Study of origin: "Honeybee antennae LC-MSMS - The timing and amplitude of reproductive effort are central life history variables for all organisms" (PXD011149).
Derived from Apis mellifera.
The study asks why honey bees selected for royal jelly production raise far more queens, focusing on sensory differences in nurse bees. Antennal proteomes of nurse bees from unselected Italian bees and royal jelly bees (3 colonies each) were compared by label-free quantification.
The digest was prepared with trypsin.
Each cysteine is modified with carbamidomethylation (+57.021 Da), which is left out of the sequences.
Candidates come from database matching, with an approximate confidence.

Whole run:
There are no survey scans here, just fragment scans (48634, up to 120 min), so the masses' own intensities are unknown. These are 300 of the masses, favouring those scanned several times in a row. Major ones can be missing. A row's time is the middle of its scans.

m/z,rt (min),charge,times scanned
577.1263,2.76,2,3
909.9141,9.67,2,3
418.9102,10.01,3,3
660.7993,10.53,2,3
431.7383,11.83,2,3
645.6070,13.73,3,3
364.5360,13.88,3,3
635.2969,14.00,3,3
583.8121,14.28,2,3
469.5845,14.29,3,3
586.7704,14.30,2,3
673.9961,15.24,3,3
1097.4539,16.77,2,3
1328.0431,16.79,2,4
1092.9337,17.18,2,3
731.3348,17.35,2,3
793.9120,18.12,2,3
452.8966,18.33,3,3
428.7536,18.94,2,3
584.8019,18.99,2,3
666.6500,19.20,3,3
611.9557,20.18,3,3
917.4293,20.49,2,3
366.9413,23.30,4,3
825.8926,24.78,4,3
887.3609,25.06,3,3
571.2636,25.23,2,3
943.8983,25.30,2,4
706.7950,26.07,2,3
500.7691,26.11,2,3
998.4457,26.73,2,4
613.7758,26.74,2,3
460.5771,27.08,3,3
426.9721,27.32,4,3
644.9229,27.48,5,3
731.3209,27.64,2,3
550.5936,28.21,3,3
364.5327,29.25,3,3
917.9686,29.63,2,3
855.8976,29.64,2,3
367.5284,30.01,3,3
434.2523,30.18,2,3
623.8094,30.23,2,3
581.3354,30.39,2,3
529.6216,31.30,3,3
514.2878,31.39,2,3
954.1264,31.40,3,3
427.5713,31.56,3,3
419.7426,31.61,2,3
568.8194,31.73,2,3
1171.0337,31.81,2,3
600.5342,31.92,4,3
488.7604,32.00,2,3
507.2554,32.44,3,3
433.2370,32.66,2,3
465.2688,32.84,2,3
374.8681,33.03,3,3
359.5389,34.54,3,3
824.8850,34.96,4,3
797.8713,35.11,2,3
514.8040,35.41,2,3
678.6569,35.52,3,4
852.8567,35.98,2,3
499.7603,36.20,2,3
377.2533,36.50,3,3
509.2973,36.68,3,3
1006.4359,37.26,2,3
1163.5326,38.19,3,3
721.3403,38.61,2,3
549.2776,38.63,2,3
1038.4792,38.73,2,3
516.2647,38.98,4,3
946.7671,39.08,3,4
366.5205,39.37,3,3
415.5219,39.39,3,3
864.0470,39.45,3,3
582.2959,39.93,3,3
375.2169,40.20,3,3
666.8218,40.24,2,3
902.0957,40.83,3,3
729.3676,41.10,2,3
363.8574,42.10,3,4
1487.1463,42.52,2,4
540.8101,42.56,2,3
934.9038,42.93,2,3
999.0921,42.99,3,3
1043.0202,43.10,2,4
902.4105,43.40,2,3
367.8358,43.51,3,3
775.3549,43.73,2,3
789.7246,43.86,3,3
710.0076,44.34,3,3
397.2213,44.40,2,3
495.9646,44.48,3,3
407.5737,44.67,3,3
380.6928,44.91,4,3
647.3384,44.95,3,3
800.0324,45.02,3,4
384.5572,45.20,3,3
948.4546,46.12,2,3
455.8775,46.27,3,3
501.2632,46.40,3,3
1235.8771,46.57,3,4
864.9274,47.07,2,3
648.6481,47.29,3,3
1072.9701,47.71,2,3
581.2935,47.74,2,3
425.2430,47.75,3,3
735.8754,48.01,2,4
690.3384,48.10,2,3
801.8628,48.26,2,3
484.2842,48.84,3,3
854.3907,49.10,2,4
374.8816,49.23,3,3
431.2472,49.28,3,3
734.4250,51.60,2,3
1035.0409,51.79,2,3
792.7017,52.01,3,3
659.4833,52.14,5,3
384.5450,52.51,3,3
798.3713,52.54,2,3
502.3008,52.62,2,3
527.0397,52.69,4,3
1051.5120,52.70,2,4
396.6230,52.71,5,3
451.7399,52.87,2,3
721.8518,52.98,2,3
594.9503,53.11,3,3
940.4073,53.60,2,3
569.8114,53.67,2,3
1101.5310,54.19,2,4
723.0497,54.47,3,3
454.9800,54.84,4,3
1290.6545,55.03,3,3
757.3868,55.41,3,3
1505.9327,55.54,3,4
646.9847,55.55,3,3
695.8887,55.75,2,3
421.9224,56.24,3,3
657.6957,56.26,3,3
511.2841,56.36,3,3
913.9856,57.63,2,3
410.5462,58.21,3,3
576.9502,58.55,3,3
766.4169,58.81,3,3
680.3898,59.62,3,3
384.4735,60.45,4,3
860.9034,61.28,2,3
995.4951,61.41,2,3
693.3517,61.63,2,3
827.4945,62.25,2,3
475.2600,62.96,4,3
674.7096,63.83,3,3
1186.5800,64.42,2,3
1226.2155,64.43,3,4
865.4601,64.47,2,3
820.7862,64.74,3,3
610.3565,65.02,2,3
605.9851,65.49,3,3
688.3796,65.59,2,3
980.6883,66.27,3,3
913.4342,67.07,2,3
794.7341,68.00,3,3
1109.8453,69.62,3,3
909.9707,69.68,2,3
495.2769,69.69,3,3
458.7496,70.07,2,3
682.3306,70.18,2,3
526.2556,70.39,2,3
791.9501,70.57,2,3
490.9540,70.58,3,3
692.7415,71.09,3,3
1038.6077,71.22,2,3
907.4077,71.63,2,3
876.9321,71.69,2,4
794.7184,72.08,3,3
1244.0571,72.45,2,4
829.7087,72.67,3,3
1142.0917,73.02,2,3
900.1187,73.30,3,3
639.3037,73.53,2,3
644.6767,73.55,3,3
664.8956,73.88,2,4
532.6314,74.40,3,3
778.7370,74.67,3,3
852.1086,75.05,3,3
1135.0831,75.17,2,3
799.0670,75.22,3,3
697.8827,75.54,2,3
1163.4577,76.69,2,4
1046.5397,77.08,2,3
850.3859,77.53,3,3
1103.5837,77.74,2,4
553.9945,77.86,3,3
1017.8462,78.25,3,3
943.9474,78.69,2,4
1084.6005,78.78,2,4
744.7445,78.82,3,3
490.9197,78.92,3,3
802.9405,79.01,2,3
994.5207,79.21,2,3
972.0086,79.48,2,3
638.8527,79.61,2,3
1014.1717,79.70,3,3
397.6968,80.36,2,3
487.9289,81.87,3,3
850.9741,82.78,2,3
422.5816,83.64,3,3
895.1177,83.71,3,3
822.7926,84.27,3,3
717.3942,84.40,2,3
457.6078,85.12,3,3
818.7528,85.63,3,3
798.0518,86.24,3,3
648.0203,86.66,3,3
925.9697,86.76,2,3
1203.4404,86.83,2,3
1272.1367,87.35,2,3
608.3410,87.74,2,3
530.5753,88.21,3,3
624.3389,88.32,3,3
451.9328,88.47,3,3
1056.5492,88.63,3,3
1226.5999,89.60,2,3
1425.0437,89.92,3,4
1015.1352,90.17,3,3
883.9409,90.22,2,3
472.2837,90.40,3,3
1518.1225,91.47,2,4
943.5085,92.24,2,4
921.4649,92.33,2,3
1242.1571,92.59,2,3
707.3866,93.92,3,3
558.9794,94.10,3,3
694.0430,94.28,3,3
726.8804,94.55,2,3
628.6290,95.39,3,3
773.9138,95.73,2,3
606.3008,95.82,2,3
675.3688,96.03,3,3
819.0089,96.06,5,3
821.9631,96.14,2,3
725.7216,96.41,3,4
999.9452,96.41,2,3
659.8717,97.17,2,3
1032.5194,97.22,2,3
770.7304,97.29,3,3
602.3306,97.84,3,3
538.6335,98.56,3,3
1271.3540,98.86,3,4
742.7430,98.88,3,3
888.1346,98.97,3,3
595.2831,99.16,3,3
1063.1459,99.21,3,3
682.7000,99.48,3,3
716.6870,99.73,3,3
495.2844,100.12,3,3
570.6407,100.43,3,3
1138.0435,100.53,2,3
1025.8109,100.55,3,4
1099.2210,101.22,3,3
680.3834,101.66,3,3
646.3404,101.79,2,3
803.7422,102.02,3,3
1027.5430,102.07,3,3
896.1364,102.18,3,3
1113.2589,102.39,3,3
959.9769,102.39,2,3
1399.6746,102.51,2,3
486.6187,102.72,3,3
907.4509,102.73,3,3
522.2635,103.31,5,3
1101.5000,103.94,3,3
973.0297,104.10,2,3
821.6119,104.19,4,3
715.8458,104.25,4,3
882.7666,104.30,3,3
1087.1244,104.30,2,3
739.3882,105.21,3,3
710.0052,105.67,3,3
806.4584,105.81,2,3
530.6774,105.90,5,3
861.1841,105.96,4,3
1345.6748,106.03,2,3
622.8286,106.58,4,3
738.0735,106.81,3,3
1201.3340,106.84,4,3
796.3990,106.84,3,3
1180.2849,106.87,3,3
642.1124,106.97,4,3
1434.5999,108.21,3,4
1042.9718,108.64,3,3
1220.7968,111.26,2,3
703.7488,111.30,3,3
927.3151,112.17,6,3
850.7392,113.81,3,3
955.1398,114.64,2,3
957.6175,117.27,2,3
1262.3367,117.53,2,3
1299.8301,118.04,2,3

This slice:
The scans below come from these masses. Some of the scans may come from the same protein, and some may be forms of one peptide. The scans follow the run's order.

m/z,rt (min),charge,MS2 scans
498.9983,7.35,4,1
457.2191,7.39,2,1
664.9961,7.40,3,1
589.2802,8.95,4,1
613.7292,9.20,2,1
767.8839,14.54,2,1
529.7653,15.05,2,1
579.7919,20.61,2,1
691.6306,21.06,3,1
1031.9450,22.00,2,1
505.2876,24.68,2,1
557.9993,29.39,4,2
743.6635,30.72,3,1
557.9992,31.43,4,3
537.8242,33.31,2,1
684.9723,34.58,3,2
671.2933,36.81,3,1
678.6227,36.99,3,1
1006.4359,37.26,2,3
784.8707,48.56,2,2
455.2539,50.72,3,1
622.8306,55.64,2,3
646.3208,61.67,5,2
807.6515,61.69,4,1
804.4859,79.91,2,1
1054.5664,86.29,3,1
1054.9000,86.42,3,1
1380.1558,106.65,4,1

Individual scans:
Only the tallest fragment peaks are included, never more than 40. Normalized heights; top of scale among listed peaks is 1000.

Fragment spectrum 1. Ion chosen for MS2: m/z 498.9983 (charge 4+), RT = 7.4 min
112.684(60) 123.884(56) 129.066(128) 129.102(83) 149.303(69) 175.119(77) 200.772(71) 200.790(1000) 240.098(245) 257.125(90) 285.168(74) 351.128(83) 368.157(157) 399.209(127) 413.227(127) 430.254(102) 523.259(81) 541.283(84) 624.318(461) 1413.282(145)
Possible identities:
  RQQQQQQQQSTPQSHR [probable, 90%]
Fragment annotation: 175.119 y1 | 285.168 b2 | 399.209 y3 | 413.227 b3 | 541.283 b4 | 624.318 y5

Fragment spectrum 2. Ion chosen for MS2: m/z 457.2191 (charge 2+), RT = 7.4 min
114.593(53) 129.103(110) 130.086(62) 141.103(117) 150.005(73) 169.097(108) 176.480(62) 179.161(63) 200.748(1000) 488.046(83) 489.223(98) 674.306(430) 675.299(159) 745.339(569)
Possible identities:
  APAGQGCPR [probable, 90%]
Fragment annotation: 141.103 a2 | 169.097 b2 | 489.223 y4 | 674.306 y6 | 745.339 y7

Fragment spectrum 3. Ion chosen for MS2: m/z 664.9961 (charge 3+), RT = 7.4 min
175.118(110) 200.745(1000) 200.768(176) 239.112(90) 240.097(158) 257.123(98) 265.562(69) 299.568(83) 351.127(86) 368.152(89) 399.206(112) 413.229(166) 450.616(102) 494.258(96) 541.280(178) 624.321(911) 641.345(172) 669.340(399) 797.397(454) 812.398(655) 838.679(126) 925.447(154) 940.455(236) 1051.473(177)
The same neutral mass as scan 1, at another charge and at about the same time. Shared peaks include that scan's b3, b4, y1, y3 and y5.
Possible identities:
  RQQQQQQQQSTPQSHR [confident, 99%]
Fragment annotation: 175.118 y1 | 257.123 internal-QQ | 399.206 y3 | 413.229 b3 | 541.280 b4 | 624.321 y5 | 641.345 a5 | 669.340 b5 | 797.397 b6 | 812.398 y7 | 925.447 b7 | 940.455 y8 | 1051.473 y9-NH3

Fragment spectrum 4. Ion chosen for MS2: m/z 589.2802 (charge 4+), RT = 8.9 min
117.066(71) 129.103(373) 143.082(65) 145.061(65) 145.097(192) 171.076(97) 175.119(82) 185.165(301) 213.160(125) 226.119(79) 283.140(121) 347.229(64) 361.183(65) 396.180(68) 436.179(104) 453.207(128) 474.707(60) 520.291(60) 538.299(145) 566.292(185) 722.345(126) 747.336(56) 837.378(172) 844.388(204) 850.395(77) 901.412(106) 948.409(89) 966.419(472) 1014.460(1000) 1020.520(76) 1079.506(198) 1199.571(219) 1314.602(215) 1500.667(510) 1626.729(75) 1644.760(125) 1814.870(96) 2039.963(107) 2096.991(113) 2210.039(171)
Possible identities:
  DKAGGMAPPFLQFGSDSEDEKK [unlikely, 30%]
  KDQNWKTVTQQM[Oxidation]PYPCWK [unlikely, 20%]
  something else [possible, 50%]
Fragment annotation for the leading candidate: 129.103 y1-H2O | 226.119 b2-H2O | 850.395 y7 | 2039.963 y19

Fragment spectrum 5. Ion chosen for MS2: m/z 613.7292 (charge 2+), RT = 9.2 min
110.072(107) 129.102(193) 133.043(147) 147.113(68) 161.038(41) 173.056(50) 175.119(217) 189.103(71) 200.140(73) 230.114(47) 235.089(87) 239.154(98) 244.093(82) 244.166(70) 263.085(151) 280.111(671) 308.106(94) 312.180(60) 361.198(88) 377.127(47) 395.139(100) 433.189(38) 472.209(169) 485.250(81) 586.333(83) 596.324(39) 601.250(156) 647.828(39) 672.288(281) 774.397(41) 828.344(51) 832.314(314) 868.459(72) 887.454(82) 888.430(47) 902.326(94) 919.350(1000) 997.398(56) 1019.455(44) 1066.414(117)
Possible identities:
  CFSCAECHR [confident, 99%]
Fragment annotation: 110.072 immonium H | 133.043 a1 | 175.119 y1 | 280.111 a2 | 308.106 b2 | 312.180 y2 | 377.127 b3-H2O | 395.139 b3 | 472.209 y3 | 601.250 y4 | 672.288 y5 | 832.314 y6 | 902.326 y7-NH3 | 919.350 y7 | 1066.414 y8

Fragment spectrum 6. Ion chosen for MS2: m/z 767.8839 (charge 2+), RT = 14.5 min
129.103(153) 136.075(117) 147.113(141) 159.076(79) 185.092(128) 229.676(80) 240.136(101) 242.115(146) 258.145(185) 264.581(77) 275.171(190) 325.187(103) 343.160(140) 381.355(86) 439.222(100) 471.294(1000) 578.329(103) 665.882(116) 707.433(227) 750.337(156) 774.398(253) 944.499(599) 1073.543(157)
Possible identities:
  ASTTTEGLDSTPVQK [confident, 99%]
Fragment annotation: 129.103 y1-H2O | 147.113 y1 | 159.076 b2 | 242.115 b3-H2O | 258.145 y2-NH3 | 275.171 y2 | 325.187 internal-PVQ | 343.160 b4-H2O | 471.294 y4 | 774.398 y7 | 944.499 y9 | 1073.543 y10

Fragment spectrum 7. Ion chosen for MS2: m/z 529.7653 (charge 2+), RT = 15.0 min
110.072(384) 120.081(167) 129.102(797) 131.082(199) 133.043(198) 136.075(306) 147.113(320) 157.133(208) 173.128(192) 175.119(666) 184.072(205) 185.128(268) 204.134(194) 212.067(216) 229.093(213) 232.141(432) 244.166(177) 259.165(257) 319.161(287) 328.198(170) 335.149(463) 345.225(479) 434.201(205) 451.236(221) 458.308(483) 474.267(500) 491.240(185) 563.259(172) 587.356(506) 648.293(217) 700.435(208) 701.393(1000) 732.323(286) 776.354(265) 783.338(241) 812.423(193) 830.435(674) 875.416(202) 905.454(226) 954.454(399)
Possible identities:
  NNENEILGR [confident, 99%]
Fragment annotation: 175.119 y1 | 212.067 b2-NH3 | 229.093 b2 | 232.141 y2 | 328.198 y3-NH3 | 345.225 y3 | 458.308 y4 | 587.356 y5 | 701.393 y6 | 812.423 y7-H2O | 830.435 y7

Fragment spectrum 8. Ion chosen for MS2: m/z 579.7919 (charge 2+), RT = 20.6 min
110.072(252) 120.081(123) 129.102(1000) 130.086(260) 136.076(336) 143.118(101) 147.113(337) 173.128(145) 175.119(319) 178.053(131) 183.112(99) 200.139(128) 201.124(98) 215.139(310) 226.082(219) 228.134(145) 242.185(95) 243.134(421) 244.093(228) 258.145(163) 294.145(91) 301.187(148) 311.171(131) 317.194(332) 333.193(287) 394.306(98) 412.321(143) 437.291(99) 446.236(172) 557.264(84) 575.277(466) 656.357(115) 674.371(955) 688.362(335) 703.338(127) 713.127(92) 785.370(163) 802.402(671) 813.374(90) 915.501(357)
Possible identities:
  ENINIEEAAR [confident, 99%]
Fragment annotation: 175.119 y1 | 226.082 b2-H2O | 244.093 b2 | 317.194 y3 | 446.236 y4 | 557.264 y5-H2O | 575.277 y5 | 688.362 y6 | 785.370 y7-NH3 | 802.402 y7

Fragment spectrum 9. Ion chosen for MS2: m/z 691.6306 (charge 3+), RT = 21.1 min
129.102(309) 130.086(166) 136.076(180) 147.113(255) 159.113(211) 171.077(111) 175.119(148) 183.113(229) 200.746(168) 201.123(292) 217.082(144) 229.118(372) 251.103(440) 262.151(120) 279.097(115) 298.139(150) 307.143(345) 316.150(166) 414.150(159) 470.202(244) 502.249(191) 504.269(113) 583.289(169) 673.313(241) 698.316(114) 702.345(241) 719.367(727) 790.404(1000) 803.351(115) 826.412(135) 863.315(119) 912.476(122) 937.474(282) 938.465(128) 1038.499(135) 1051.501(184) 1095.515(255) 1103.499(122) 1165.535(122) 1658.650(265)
Possible identities:
  LDSVNCCEGPDKDIYCK [confident, 99%]
Fragment annotation: 129.102 y1-H2O | 130.086 y1-NH3 | 136.076 immonium Y | 147.113 y1 | 201.123 a2 | 229.118 b2 | 298.139 b3-H2O | 307.143 y2 | 316.150 b3 | 470.202 y3 | 583.289 y4 | 698.316 y5 | 826.412 y6 | 1038.499 y8 | 1095.515 y9 | 1658.650 y13

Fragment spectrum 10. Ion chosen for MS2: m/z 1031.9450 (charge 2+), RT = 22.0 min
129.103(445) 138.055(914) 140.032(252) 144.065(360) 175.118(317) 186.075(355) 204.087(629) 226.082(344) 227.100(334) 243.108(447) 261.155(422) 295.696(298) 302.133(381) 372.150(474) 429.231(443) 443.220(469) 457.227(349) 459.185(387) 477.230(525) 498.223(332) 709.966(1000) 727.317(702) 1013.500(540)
Possible identities:
  NQESLNQEETYSYTDNK [probable, 90%]
Fragment annotation: 129.103 y1-H2O | 226.082 b2-NH3 | 243.108 b2 | 261.155 y2 | 372.150 b3 | 459.185 b4 | 477.230 y4 | 727.317 y6

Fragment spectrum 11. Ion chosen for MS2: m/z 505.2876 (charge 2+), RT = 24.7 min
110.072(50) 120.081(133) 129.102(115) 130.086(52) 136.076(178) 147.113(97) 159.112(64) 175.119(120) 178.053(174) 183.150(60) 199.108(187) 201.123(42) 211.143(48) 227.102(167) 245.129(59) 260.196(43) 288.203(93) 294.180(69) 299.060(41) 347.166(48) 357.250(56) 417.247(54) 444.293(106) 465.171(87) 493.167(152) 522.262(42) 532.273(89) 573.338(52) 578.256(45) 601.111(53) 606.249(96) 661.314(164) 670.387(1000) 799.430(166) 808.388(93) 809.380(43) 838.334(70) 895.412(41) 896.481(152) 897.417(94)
Possible identities:
  IPEPEGVLR [confident, 99%]
Fragment annotation: 175.119 y1 | 183.150 a2 | 211.143 b2 | 288.203 y2 | 444.293 y4 | 573.338 y5 | 670.387 y6 | 799.430 y7 | 896.481 y8

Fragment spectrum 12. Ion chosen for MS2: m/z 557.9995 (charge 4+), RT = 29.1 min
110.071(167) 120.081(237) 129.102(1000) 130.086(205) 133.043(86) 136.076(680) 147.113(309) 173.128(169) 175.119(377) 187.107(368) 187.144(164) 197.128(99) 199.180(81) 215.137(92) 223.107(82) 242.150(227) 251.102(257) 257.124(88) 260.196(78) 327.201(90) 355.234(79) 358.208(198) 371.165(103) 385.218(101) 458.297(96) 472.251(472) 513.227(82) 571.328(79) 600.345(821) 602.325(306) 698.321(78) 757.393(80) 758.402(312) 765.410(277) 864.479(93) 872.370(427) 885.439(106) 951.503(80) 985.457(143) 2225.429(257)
Relative to scan 9, the neutral mass is about 156.10 Da heavier. The peaks in common include that scan's y1 and y5. Moved by the same mass: that scan's b2 to 385.218 (b3 here), b3 to 472.251 (b4 here).
Possible identities:
  RLDSVNCCEGPDKDIYCK [probable, 90%]
Fragment annotation: 129.102 y1-H2O | 130.086 y1-NH3 | 133.043 immonium C(cam) | 136.076 immonium Y | 147.113 y1 | 385.218 b3 | 472.251 b4 | 571.328 b5 | 698.321 y5

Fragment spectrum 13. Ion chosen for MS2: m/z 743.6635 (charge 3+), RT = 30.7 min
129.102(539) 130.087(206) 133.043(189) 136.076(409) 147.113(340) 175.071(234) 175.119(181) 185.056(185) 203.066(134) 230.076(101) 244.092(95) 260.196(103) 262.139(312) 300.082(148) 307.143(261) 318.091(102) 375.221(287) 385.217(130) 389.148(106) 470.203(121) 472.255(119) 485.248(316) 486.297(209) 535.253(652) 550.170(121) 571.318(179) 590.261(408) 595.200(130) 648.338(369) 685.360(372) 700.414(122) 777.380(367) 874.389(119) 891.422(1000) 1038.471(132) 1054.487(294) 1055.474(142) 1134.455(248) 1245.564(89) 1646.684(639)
Same neutral mass as scan 12, in a different charge state, but 2 min later. Shared peaks include that scan's b3, b4, b5 and y1.
Possible identities:
  RLDSVNCCEGPDKDIYCK [confident, 99%]
Fragment annotation: 129.102 y1-H2O | 130.087 y1-NH3 | 133.043 immonium C(cam) | 136.076 immonium Y | 147.113 y1 | 307.143 y2 | 385.217 b3 | 470.203 y3 | 472.255 b4 | 571.318 b5 | 685.360 b6 | 1134.455 b9 | 1646.684 b14

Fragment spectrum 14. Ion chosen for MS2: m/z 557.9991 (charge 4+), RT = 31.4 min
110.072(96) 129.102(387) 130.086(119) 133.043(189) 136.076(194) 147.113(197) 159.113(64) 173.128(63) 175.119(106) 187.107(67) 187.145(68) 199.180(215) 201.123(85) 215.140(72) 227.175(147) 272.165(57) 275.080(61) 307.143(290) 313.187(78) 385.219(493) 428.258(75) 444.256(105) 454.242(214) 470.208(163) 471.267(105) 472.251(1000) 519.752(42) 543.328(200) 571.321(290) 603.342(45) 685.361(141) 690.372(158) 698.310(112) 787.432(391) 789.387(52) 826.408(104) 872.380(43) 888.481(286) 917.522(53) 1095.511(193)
Same neutral mass as scan 13, at another charge. The peaks in common include that scan's b3, b4, b5, b6, y1, y2 and y3.
Possible identities:
  RLDSVNCCEGPDKDIYCK [confident, 99%]
Fragment annotation: 129.102 y1-H2O | 130.086 y1-NH3 | 133.043 immonium C(cam) | 136.076 immonium Y | 147.113 y1 | 159.113 internal-SV-CO | 187.107 internal-SV | 275.080 internal-NC | 307.143 y2 | 385.219 b3 | 444.256 a4 | 454.242 b4-H2O | 470.208 y3 | 472.251 b4 | 519.752 y8^2 | 543.328 a5 | 571.321 b5 | 685.361 b6 | 698.310 y5 | 826.408 y6 | 1095.511 y9

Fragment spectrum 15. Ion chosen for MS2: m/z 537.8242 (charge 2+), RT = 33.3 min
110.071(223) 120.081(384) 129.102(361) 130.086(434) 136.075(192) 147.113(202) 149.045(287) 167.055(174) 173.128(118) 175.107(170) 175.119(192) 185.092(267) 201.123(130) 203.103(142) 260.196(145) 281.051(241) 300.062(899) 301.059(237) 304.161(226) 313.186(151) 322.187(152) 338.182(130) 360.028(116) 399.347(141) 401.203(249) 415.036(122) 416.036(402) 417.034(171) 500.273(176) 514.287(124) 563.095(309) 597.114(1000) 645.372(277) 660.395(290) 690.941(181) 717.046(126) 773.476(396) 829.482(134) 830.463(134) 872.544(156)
Possible identities:
  TTVIDTAIIK [confident, 99%]
Fragment annotation: 129.102 y1-H2O | 130.086 y1-NH3 | 147.113 y1 | 175.107 a2 | 185.092 b2-H2O | 203.103 b2 | 260.196 y2 | 322.187 y6-NH3^2 | 401.203 internal-IDTA | 660.395 y6 | 773.476 y7 | 872.544 y8

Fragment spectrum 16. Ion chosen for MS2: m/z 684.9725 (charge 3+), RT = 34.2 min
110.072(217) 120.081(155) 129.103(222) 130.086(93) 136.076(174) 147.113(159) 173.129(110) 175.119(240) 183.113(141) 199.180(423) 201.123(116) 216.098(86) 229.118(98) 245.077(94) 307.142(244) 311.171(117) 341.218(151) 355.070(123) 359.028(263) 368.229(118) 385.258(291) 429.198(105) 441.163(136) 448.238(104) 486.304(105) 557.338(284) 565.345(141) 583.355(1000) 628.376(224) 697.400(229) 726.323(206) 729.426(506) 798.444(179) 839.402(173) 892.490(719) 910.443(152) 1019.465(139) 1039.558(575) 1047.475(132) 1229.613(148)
Possible identities:
  LLDSTNCTEHEGELFCK [possible, 60%]
  something else [possible, 40%]
Fragment annotation: 110.072 immonium H | 120.081 immonium F | 129.103 y1-H2O | 130.086 y1-NH3 | 147.113 y1 | 199.180 a2 | 307.142 y2 | 1019.465 y8

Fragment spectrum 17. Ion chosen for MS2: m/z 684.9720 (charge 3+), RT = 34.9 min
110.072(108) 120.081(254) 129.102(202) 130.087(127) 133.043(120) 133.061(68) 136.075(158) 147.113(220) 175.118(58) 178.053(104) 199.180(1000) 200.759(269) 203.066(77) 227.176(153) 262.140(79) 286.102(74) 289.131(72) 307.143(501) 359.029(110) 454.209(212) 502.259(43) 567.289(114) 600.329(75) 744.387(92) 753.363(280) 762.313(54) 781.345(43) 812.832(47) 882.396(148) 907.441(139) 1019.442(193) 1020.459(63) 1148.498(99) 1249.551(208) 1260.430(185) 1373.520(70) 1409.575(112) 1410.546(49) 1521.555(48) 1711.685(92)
Possible identities:
  LLDSTNCTEHEGELFCK [confident, 99%]
Fragment annotation: 110.072 immonium H | 120.081 immonium F | 129.102 y1-H2O | 130.087 y1-NH3 | 133.043 immonium C(cam) | 147.113 y1 | 199.180 a2 | 203.066 internal-DS | 227.176 b2 | 289.131 y2-H2O | 307.143 y2 | 454.209 y3 | 567.289 y4 | 753.363 y6 | 762.313 y12^2 | 812.832 y13^2 | 882.396 y7 | 1019.442 y8 | 1148.498 y9 | 1249.551 y10 | 1409.575 y11 | 1711.685 y14

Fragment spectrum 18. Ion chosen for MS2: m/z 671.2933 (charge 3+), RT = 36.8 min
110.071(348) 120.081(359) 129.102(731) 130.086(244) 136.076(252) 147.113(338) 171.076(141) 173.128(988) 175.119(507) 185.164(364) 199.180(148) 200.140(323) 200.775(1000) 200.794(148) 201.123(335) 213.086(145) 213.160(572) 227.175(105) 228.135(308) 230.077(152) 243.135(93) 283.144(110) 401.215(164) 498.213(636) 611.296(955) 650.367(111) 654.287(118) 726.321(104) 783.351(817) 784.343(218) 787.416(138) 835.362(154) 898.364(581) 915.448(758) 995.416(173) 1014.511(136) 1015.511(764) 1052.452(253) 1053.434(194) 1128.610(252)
Possible identities:
  SLDSTNLNDGPDGDIYCR [confident, 99%]
Fragment annotation: 136.076 immonium Y | 173.128 a2 | 175.119 y1 | 201.123 b2 | 498.213 y3 | 611.296 y4 | 726.321 y5 | 783.351 y6 | 898.364 y7 | 995.416 y8 | 1052.452 y9

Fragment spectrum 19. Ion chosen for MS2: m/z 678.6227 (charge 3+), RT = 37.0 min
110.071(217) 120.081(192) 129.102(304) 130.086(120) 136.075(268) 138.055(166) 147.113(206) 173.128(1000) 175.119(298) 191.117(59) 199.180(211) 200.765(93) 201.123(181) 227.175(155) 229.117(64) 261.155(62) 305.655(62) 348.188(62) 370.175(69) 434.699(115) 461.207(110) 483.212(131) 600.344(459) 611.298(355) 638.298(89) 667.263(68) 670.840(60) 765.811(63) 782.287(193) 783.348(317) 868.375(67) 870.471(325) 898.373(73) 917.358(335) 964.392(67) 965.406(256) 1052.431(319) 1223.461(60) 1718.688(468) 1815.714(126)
Possible identities:
  SLDSTNLNDGPDGDIYCR, carrying a sodium ion in place of a proton (+21.982 Da) at an undetermined site [possible, 40%]
  something else [possible, 60%]
Fragment annotation: 136.075 immonium Y | 173.128 a2 | 175.119 y1 | 201.123 b2 | 229.117 internal-LD | 611.298 y4 | 765.811 y13^2 | 783.348 y6 | 898.373 y7 | 917.358 y16^2 | 964.392 b9-H2O | 965.406 y17-NH3^2 | 1052.431 y9 | 1718.688 y15 | 1815.714 y16-H2O

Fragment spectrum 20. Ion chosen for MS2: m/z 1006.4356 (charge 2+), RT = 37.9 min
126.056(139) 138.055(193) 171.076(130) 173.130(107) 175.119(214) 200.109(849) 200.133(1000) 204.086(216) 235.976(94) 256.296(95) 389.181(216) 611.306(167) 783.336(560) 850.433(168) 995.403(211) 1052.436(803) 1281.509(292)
The same neutral mass as scan 18, in a different charge state. Recurring here: that scan's y1, y4, y6, y8 and y9.
Possible identities:
  SLDSTNLNDGPDGDIYCR [probable, 90%]
Fragment annotation: 173.130 a2 | 175.119 y1 | 611.306 y4 | 783.336 y6 | 995.403 y8 | 1052.436 y9 | 1281.509 y11

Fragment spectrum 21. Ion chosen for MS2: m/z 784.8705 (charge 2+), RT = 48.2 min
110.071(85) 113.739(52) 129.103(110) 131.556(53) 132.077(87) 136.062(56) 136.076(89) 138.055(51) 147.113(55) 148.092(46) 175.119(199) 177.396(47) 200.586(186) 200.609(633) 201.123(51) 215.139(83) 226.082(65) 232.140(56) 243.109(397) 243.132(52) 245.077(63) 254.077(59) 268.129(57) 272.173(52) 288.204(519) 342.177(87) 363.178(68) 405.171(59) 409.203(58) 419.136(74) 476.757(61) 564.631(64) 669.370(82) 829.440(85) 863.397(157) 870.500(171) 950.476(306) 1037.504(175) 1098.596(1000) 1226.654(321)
Possible identities:
  DSSEISPTETLDFK [probable, 90%]
Fragment annotation: 129.103 y1-H2O | 147.113 y1 | 409.203 y3 | 419.136 b4 | 950.476 y8 | 1037.504 y9

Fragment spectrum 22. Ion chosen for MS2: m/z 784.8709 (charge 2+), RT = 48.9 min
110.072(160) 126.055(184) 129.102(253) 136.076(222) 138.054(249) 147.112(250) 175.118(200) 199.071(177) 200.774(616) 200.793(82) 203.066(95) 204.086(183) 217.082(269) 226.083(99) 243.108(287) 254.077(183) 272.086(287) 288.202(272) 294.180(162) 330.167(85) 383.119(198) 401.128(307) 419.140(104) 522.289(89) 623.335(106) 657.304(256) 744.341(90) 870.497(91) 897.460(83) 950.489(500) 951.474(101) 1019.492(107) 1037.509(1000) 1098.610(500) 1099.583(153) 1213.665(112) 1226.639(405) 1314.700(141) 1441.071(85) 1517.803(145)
Same precursor as scan 21. The peaks in common include scan 21's b4, y1, y8 and y9.
Possible identities:
  DSSEISPTETLDFK [confident, 99%]
Fragment annotation: 129.102 y1-H2O | 147.112 y1 | 203.066 b2 | 272.086 b3-H2O | 294.180 y2 | 330.167 internal-SEI | 401.128 b4-H2O | 419.140 b4 | 522.289 y4 | 623.335 y5 | 657.304 internal-PTETLD | 950.489 y8 | 1019.492 y9-H2O | 1037.509 y9

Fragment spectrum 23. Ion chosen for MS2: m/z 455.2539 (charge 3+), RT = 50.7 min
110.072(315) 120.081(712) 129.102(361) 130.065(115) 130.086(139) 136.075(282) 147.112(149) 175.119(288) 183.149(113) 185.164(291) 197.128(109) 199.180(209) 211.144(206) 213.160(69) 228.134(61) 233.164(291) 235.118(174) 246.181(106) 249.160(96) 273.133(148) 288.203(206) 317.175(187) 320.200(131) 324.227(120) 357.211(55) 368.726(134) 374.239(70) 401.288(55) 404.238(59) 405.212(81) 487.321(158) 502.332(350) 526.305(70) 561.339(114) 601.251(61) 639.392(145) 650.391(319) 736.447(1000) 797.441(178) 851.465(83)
Possible identities:
  VLNWDPHTIIR [confident, 99%]
Fragment annotation: 110.072 immonium H | 175.119 y1 | 185.164 a2 | 213.160 b2 | 288.203 y2 | 320.200 y5^2 | 368.726 y6^2 | 401.288 y3 | 502.332 y4 | 639.392 y5 | 736.447 y6 | 851.465 y7

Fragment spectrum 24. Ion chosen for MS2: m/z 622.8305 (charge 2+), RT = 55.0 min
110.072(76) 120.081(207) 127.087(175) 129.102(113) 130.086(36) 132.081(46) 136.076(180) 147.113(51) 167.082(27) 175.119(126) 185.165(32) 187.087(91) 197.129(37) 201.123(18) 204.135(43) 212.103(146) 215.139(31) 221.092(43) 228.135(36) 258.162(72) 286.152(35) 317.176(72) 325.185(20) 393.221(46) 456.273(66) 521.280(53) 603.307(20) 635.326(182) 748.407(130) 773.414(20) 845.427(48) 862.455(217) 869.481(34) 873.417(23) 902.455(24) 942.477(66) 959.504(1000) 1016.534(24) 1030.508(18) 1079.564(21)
Possible identities:
  VWPNINQFAR [confident, 99%]
Fragment annotation: 120.081 immonium F | 175.119 y1 | 212.103 internal-PN | 228.135 internal-NI | 258.162 a2 | 286.152 b2 | 325.185 internal-PNI | 393.221 y3 | 521.280 y4 | 635.326 y5 | 748.407 y6 | 845.427 y7-NH3 | 862.455 y7 | 942.477 y8-NH3 | 959.504 y8

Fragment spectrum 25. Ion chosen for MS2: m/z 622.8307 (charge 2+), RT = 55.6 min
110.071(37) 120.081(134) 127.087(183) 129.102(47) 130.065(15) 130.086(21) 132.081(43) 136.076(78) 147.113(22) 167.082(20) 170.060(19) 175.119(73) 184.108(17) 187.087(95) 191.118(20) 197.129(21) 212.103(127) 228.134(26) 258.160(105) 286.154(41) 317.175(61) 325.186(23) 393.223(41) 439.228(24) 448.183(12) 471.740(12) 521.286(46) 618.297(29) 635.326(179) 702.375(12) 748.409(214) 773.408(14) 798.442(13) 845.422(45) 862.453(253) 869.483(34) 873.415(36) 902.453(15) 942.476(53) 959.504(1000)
The same precursor as scan 24. Recurring here: that scan's b2, y1, y3, y4, y5, y6, y7 and y8.
Possible identities:
  VWPNINQFAR [confident, 99%]
Fragment annotation: 120.081 immonium F | 175.119 y1 | 184.108 internal-PN-CO | 212.103 internal-PN | 228.134 internal-NI | 258.160 a2 | 286.154 b2 | 325.186 internal-PNI | 393.223 y3 | 439.228 internal-PNIN | 471.740 y8-NH3^2 | 521.286 y4 | 618.297 y5-NH3 | 635.326 y5 | 748.409 y6 | 845.422 y7-NH3 | 862.453 y7 | 942.476 y8-NH3 | 959.504 y8

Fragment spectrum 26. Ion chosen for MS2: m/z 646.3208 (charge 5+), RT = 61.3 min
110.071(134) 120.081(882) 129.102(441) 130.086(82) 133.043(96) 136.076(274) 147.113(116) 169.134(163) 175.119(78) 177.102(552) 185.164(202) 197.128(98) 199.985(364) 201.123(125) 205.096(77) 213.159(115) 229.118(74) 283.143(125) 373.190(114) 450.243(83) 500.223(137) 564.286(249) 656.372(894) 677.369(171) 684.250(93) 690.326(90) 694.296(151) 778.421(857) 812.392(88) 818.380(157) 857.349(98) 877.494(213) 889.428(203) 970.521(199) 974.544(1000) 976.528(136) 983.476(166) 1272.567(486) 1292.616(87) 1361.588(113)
Possible identities:
  GFGFGHTPTLVSTDGDHAPSYIDAKPQVGQK [possible, 60%]
  something else [possible, 40%]
Fragment annotation: 110.071 immonium H | 120.081 immonium F | 129.102 y1-H2O | 130.086 y1-NH3 | 136.076 immonium Y | 147.113 y1 | 177.102 a2 | 205.096 b2 | 656.372 y6 | 970.521 y9
Probable co-eluting peptide: VICPTASTMPVTLNAGFR [z=3] - 175.119 y1 | 213.159 b2 | 373.190 b3 | 450.243 y4 | 564.286 y5 | 677.369 y6 | 778.421 y7 | 877.494 y8 | 974.544 y9

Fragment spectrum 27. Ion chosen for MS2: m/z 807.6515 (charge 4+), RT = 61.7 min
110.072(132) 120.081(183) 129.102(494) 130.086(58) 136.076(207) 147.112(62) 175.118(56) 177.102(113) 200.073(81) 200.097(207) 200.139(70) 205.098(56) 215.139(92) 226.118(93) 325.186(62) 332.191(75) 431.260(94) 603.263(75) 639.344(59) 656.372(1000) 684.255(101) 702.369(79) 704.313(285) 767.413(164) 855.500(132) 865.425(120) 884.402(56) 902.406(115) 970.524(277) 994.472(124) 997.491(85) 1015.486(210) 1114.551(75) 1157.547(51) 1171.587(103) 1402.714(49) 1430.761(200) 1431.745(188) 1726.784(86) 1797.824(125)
Possible identities:
  GFGFGHTPTLVSTDGDHAPSYIDAKPQVGQK [probable, 90%]
Fragment annotation: 110.072 immonium H | 120.081 immonium F | 129.102 y1-H2O | 130.086 y1-NH3 | 136.076 immonium Y | 147.112 y1 | 177.102 a2 | 200.139 internal-AK | 205.098 b2 | 215.139 internal-TL | 226.118 internal-PQ | 325.186 internal-PQV | 332.191 y3 | 431.260 y4 | 603.263 b6 | 639.344 y6-NH3 | 656.372 y6 | 704.313 b7 | 855.500 y8 | 884.402 b9-H2O | 902.406 b9 | 970.524 y9 | 997.491 b10-H2O | 1015.486 b10 | 1114.551 b11 | 1430.761 y13 | 1726.784 b17 | 1797.824 b18

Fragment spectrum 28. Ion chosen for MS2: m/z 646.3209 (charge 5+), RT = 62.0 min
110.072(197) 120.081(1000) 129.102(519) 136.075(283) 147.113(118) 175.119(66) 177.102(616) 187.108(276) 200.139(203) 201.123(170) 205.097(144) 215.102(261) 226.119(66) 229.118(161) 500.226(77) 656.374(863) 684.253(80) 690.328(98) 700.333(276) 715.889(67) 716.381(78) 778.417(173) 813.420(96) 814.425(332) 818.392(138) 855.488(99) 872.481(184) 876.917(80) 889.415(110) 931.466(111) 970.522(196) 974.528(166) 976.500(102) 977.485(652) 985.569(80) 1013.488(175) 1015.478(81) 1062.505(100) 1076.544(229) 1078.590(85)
The same neutral mass as scan 27, in a different charge state and at about the same time. The peaks in common include scan 27's b2, y1, y6, y8 and y9.
Possible identities:
  GFGFGHTPTLVSTDGDHAPSYIDAKPQVGQK [possible, 60%]
  something else [possible, 40%]
Fragment annotation: 110.072 immonium H | 120.081 immonium F | 129.102 y1-H2O | 136.075 immonium Y | 147.113 y1 | 177.102 a2 | 187.108 internal-VS | 200.139 internal-AK | 201.123 internal-ID-CO | 205.097 b2 | 226.119 internal-PQ | 229.118 internal-ID | 656.374 y6 | 700.333 b14-H2O^2 | 715.889 y13^2 | 855.488 y8 | 970.522 y9

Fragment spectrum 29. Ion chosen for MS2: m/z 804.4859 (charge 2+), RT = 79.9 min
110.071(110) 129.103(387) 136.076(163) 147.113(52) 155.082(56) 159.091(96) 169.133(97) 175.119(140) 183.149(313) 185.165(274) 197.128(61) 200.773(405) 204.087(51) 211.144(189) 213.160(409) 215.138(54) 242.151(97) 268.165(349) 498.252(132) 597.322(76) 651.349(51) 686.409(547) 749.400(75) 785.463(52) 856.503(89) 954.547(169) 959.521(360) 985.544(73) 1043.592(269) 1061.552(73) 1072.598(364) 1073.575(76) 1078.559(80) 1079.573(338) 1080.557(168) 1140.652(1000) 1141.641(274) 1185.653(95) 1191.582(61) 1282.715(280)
Possible identities:
  IVIPLSEAVPIESLK [confident, 99%]
Fragment annotation: 129.103 y1-H2O | 147.113 y1 | 185.165 a2 | 213.160 b2 | 268.165 internal-AVP | 498.252 internal-PLSEA | 597.322 internal-PLSEAV | 686.409 y6 | 785.463 y7 | 856.503 y8 | 985.544 y9 | 1072.598 y10 | 1185.653 y11 | 1282.715 y12

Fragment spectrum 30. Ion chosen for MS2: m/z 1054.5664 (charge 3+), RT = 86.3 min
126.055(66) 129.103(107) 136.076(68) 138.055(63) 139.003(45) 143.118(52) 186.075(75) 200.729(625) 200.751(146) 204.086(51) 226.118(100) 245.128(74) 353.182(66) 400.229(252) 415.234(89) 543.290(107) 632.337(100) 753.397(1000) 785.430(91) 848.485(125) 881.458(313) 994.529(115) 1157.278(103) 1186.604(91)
Possible identities:
  LQPFVAQPQSYLGLQQLQQIQPQQPQR [possible, 60%]
  something else [possible, 40%]
Fragment annotation: 136.076 immonium Y | 226.118 internal-QP | 245.128 internal-PF | 400.229 y3 | 415.234 internal-PFVA | 543.290 internal-PFVAQ | 753.397 y6 | 881.458 y7 | 994.529 y8

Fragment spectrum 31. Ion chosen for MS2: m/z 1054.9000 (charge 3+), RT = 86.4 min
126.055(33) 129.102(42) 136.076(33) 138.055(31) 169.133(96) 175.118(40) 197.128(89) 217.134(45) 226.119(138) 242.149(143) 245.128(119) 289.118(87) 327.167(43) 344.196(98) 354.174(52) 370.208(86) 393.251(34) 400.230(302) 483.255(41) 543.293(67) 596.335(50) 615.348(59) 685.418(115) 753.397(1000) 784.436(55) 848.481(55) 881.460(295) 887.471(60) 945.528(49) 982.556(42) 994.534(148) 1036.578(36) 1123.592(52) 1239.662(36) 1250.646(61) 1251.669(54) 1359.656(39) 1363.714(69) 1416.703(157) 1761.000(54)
Possible identities:
  LQPFVAQPQSYLGLQQLQQIQPQQPQR selected as M+1 [probable, 85%]
  something else [unlikely, 15%]
Fragment annotation: 136.076 immonium Y | 175.118 y1 | 217.134 internal-PF-CO | 226.119 internal-QP | 242.149 b2 | 245.128 internal-PF | 344.196 internal-PFV | 354.174 internal-QPQ | 370.208 internal-LQQ | 400.230 y3 | 543.293 internal-PFVAQ | 753.397 y6 | 784.436 b7 | 881.460 y7 | 994.534 y8 | 1250.646 y10

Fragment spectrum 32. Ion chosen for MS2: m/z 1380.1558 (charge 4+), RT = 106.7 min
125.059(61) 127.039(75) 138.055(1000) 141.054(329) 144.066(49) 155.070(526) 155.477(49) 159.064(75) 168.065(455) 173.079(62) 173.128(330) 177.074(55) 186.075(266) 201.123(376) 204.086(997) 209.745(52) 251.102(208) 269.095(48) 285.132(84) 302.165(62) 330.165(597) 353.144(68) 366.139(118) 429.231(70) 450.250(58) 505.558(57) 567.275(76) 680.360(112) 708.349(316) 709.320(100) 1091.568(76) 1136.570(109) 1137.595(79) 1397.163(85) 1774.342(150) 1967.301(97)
Possible identities: not identified

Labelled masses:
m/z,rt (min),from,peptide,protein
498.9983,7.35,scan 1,RQQQQQQQQSTPQSHR,Probable serine/threonine-protein kinase samkC isoform X1 (A0A7M7L1B3)
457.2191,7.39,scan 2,APAGQGCPR,Muscle LIM protein Mlp84B isoform X2 (A0A7M7TFB5)
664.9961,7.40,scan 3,RQQQQQQQQSTPQSHR,Probable serine/threonine-protein kinase samkC isoform X1 (A0A7M7L1B3)
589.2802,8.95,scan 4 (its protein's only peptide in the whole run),DKAGGMAPPFLQFGSDSEDEKK (only a guess),"[histone H3]-lysine(4) N-trimethyltransferase (A0A7M7R5G4), if the peptide is right (rests on one peptide)"
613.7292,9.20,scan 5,CFSCAECHR,Muscle LIM protein Mlp84B isoform X2 (A0A7M7TFB5)
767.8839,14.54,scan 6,ASTTTEGLDSTPVQK,"Spectrin beta chain, non-erythrocytic 5 isoform X1 (A0A7M7GKC3)"
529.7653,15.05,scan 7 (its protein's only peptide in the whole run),NNENEILGR,"3'(2'),5'-bisphosphate nucleotidase 1 (A0A7M7IQ21) (rests on one peptide)"
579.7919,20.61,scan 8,ENINIEEAAR,Ras and EF-hand domain-containing protein homolog isoform X1 (A0A7M7MUV1)
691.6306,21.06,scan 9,LDSVNCCEGPDKDIYCK,Muscle LIM protein Mlp84B isoform X2 (A0A7M7TFB5)
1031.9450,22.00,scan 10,NQESLNQEETYSYTDNK,Protein real-time isoform X1 (A0A7M7GN55)
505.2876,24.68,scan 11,IPEPEGVLR,Extended synaptotagmin-1 isoform X1 (A0A7M7GXP4)
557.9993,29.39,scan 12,RLDSVNCCEGPDKDIYCK,Muscle LIM protein Mlp84B isoform X2 (A0A7M7TFB5)
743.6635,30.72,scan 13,RLDSVNCCEGPDKDIYCK,Muscle LIM protein Mlp84B isoform X2 (A0A7M7TFB5)
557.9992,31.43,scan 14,RLDSVNCCEGPDKDIYCK,Muscle LIM protein Mlp84B isoform X2 (A0A7M7TFB5)
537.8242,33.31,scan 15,TTVIDTAIIK,Muscle LIM protein Mlp84B isoform X2 (A0A7M7TFB5)
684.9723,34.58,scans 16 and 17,LLDSTNCTEHEGELFCK,Muscle LIM protein Mlp84B isoform X2 (A0A7M7TFB5)
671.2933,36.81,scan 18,SLDSTNLNDGPDGDIYCR,Muscle LIM protein Mlp84B isoform X2 (A0A7M7TFB5)
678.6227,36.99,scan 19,SLDSTNLNDGPDGDIYCR + a sodium ion in place of a proton (+21.982 Da) (site open) (only a guess),"Muscle LIM protein Mlp84B isoform X2 (A0A7M7TFB5), if the peptide is right"
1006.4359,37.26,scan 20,SLDSTNLNDGPDGDIYCR,Muscle LIM protein Mlp84B isoform X2 (A0A7M7TFB5)
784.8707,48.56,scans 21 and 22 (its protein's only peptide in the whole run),DSSEISPTETLDFK,Small ribosomal subunit protein uS5m (A0A7M7GVC3) (rests on one peptide)
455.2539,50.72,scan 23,VLNWDPHTIIR,Ras and EF-hand domain-containing protein homolog isoform X1 (A0A7M7MUV1)
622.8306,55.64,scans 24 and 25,VWPNINQFAR,Extended synaptotagmin-1 isoform X1 (A0A7M7GXP4)
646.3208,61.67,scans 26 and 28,GFGFGHTPTLVSTDGDHAPSYIDAKPQVGQK (uncertain),"Muscle LIM protein Mlp84B isoform X2 (A0A7M7TFB5), if the peptide is right"
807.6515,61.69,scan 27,GFGFGHTPTLVSTDGDHAPSYIDAKPQVGQK,Muscle LIM protein Mlp84B isoform X2 (A0A7M7TFB5)
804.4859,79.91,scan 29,IVIPLSEAVPIESLK,Extended synaptotagmin-1 isoform X1 (A0A7M7GXP4)
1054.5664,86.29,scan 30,LQPFVAQPQSYLGLQQLQQIQPQQPQR (uncertain),"Probable serine/threonine-protein kinase samkC isoform X1 (A0A7M7L1B3), if the peptide is right"
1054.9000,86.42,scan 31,LQPFVAQPQSYLGLQQLQQIQPQQPQR selected as M+1,Probable serine/threonine-protein kinase samkC isoform X1 (A0A7M7L1B3)
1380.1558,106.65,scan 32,no label,-

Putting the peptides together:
- Scans 1, 3 and 31: 2 peptides of Probable serine/threonine-protein kinase samkC isoform X1 (LOC413113, A0A7M7L1B3). These scans cover residues 432-458 and 505-520 of its 565 residues. Scan 30 may belong here too.
- Scans 2, 5, 9, 12, 13, 14, 15, 17, 18, 20 and 27: 8 peptides of Muscle LIM protein Mlp84B isoform X2 (411285, A0A7M7TFB5). These scans cover residues 44-60, 150-167, 202-211, 315-323, 382-412 and 443-469 of its 493 residues. Scans 16, 19, 26 and 28 may belong here too.
- Scans 8 and 23: 2 peptides of Ras and EF-hand domain-containing protein homolog isoform X1 (726887, A0A7M7MUV1). These scans cover residues 508-518 and 620-629 of its 671 residues.
- Scans 11, 24, 25 and 29: 3 peptides of Extended synaptotagmin-1 isoform X1 (LOC413001, A0A7M7GXP4). These scans cover residues 116-125 and 276-299 of its 806 residues.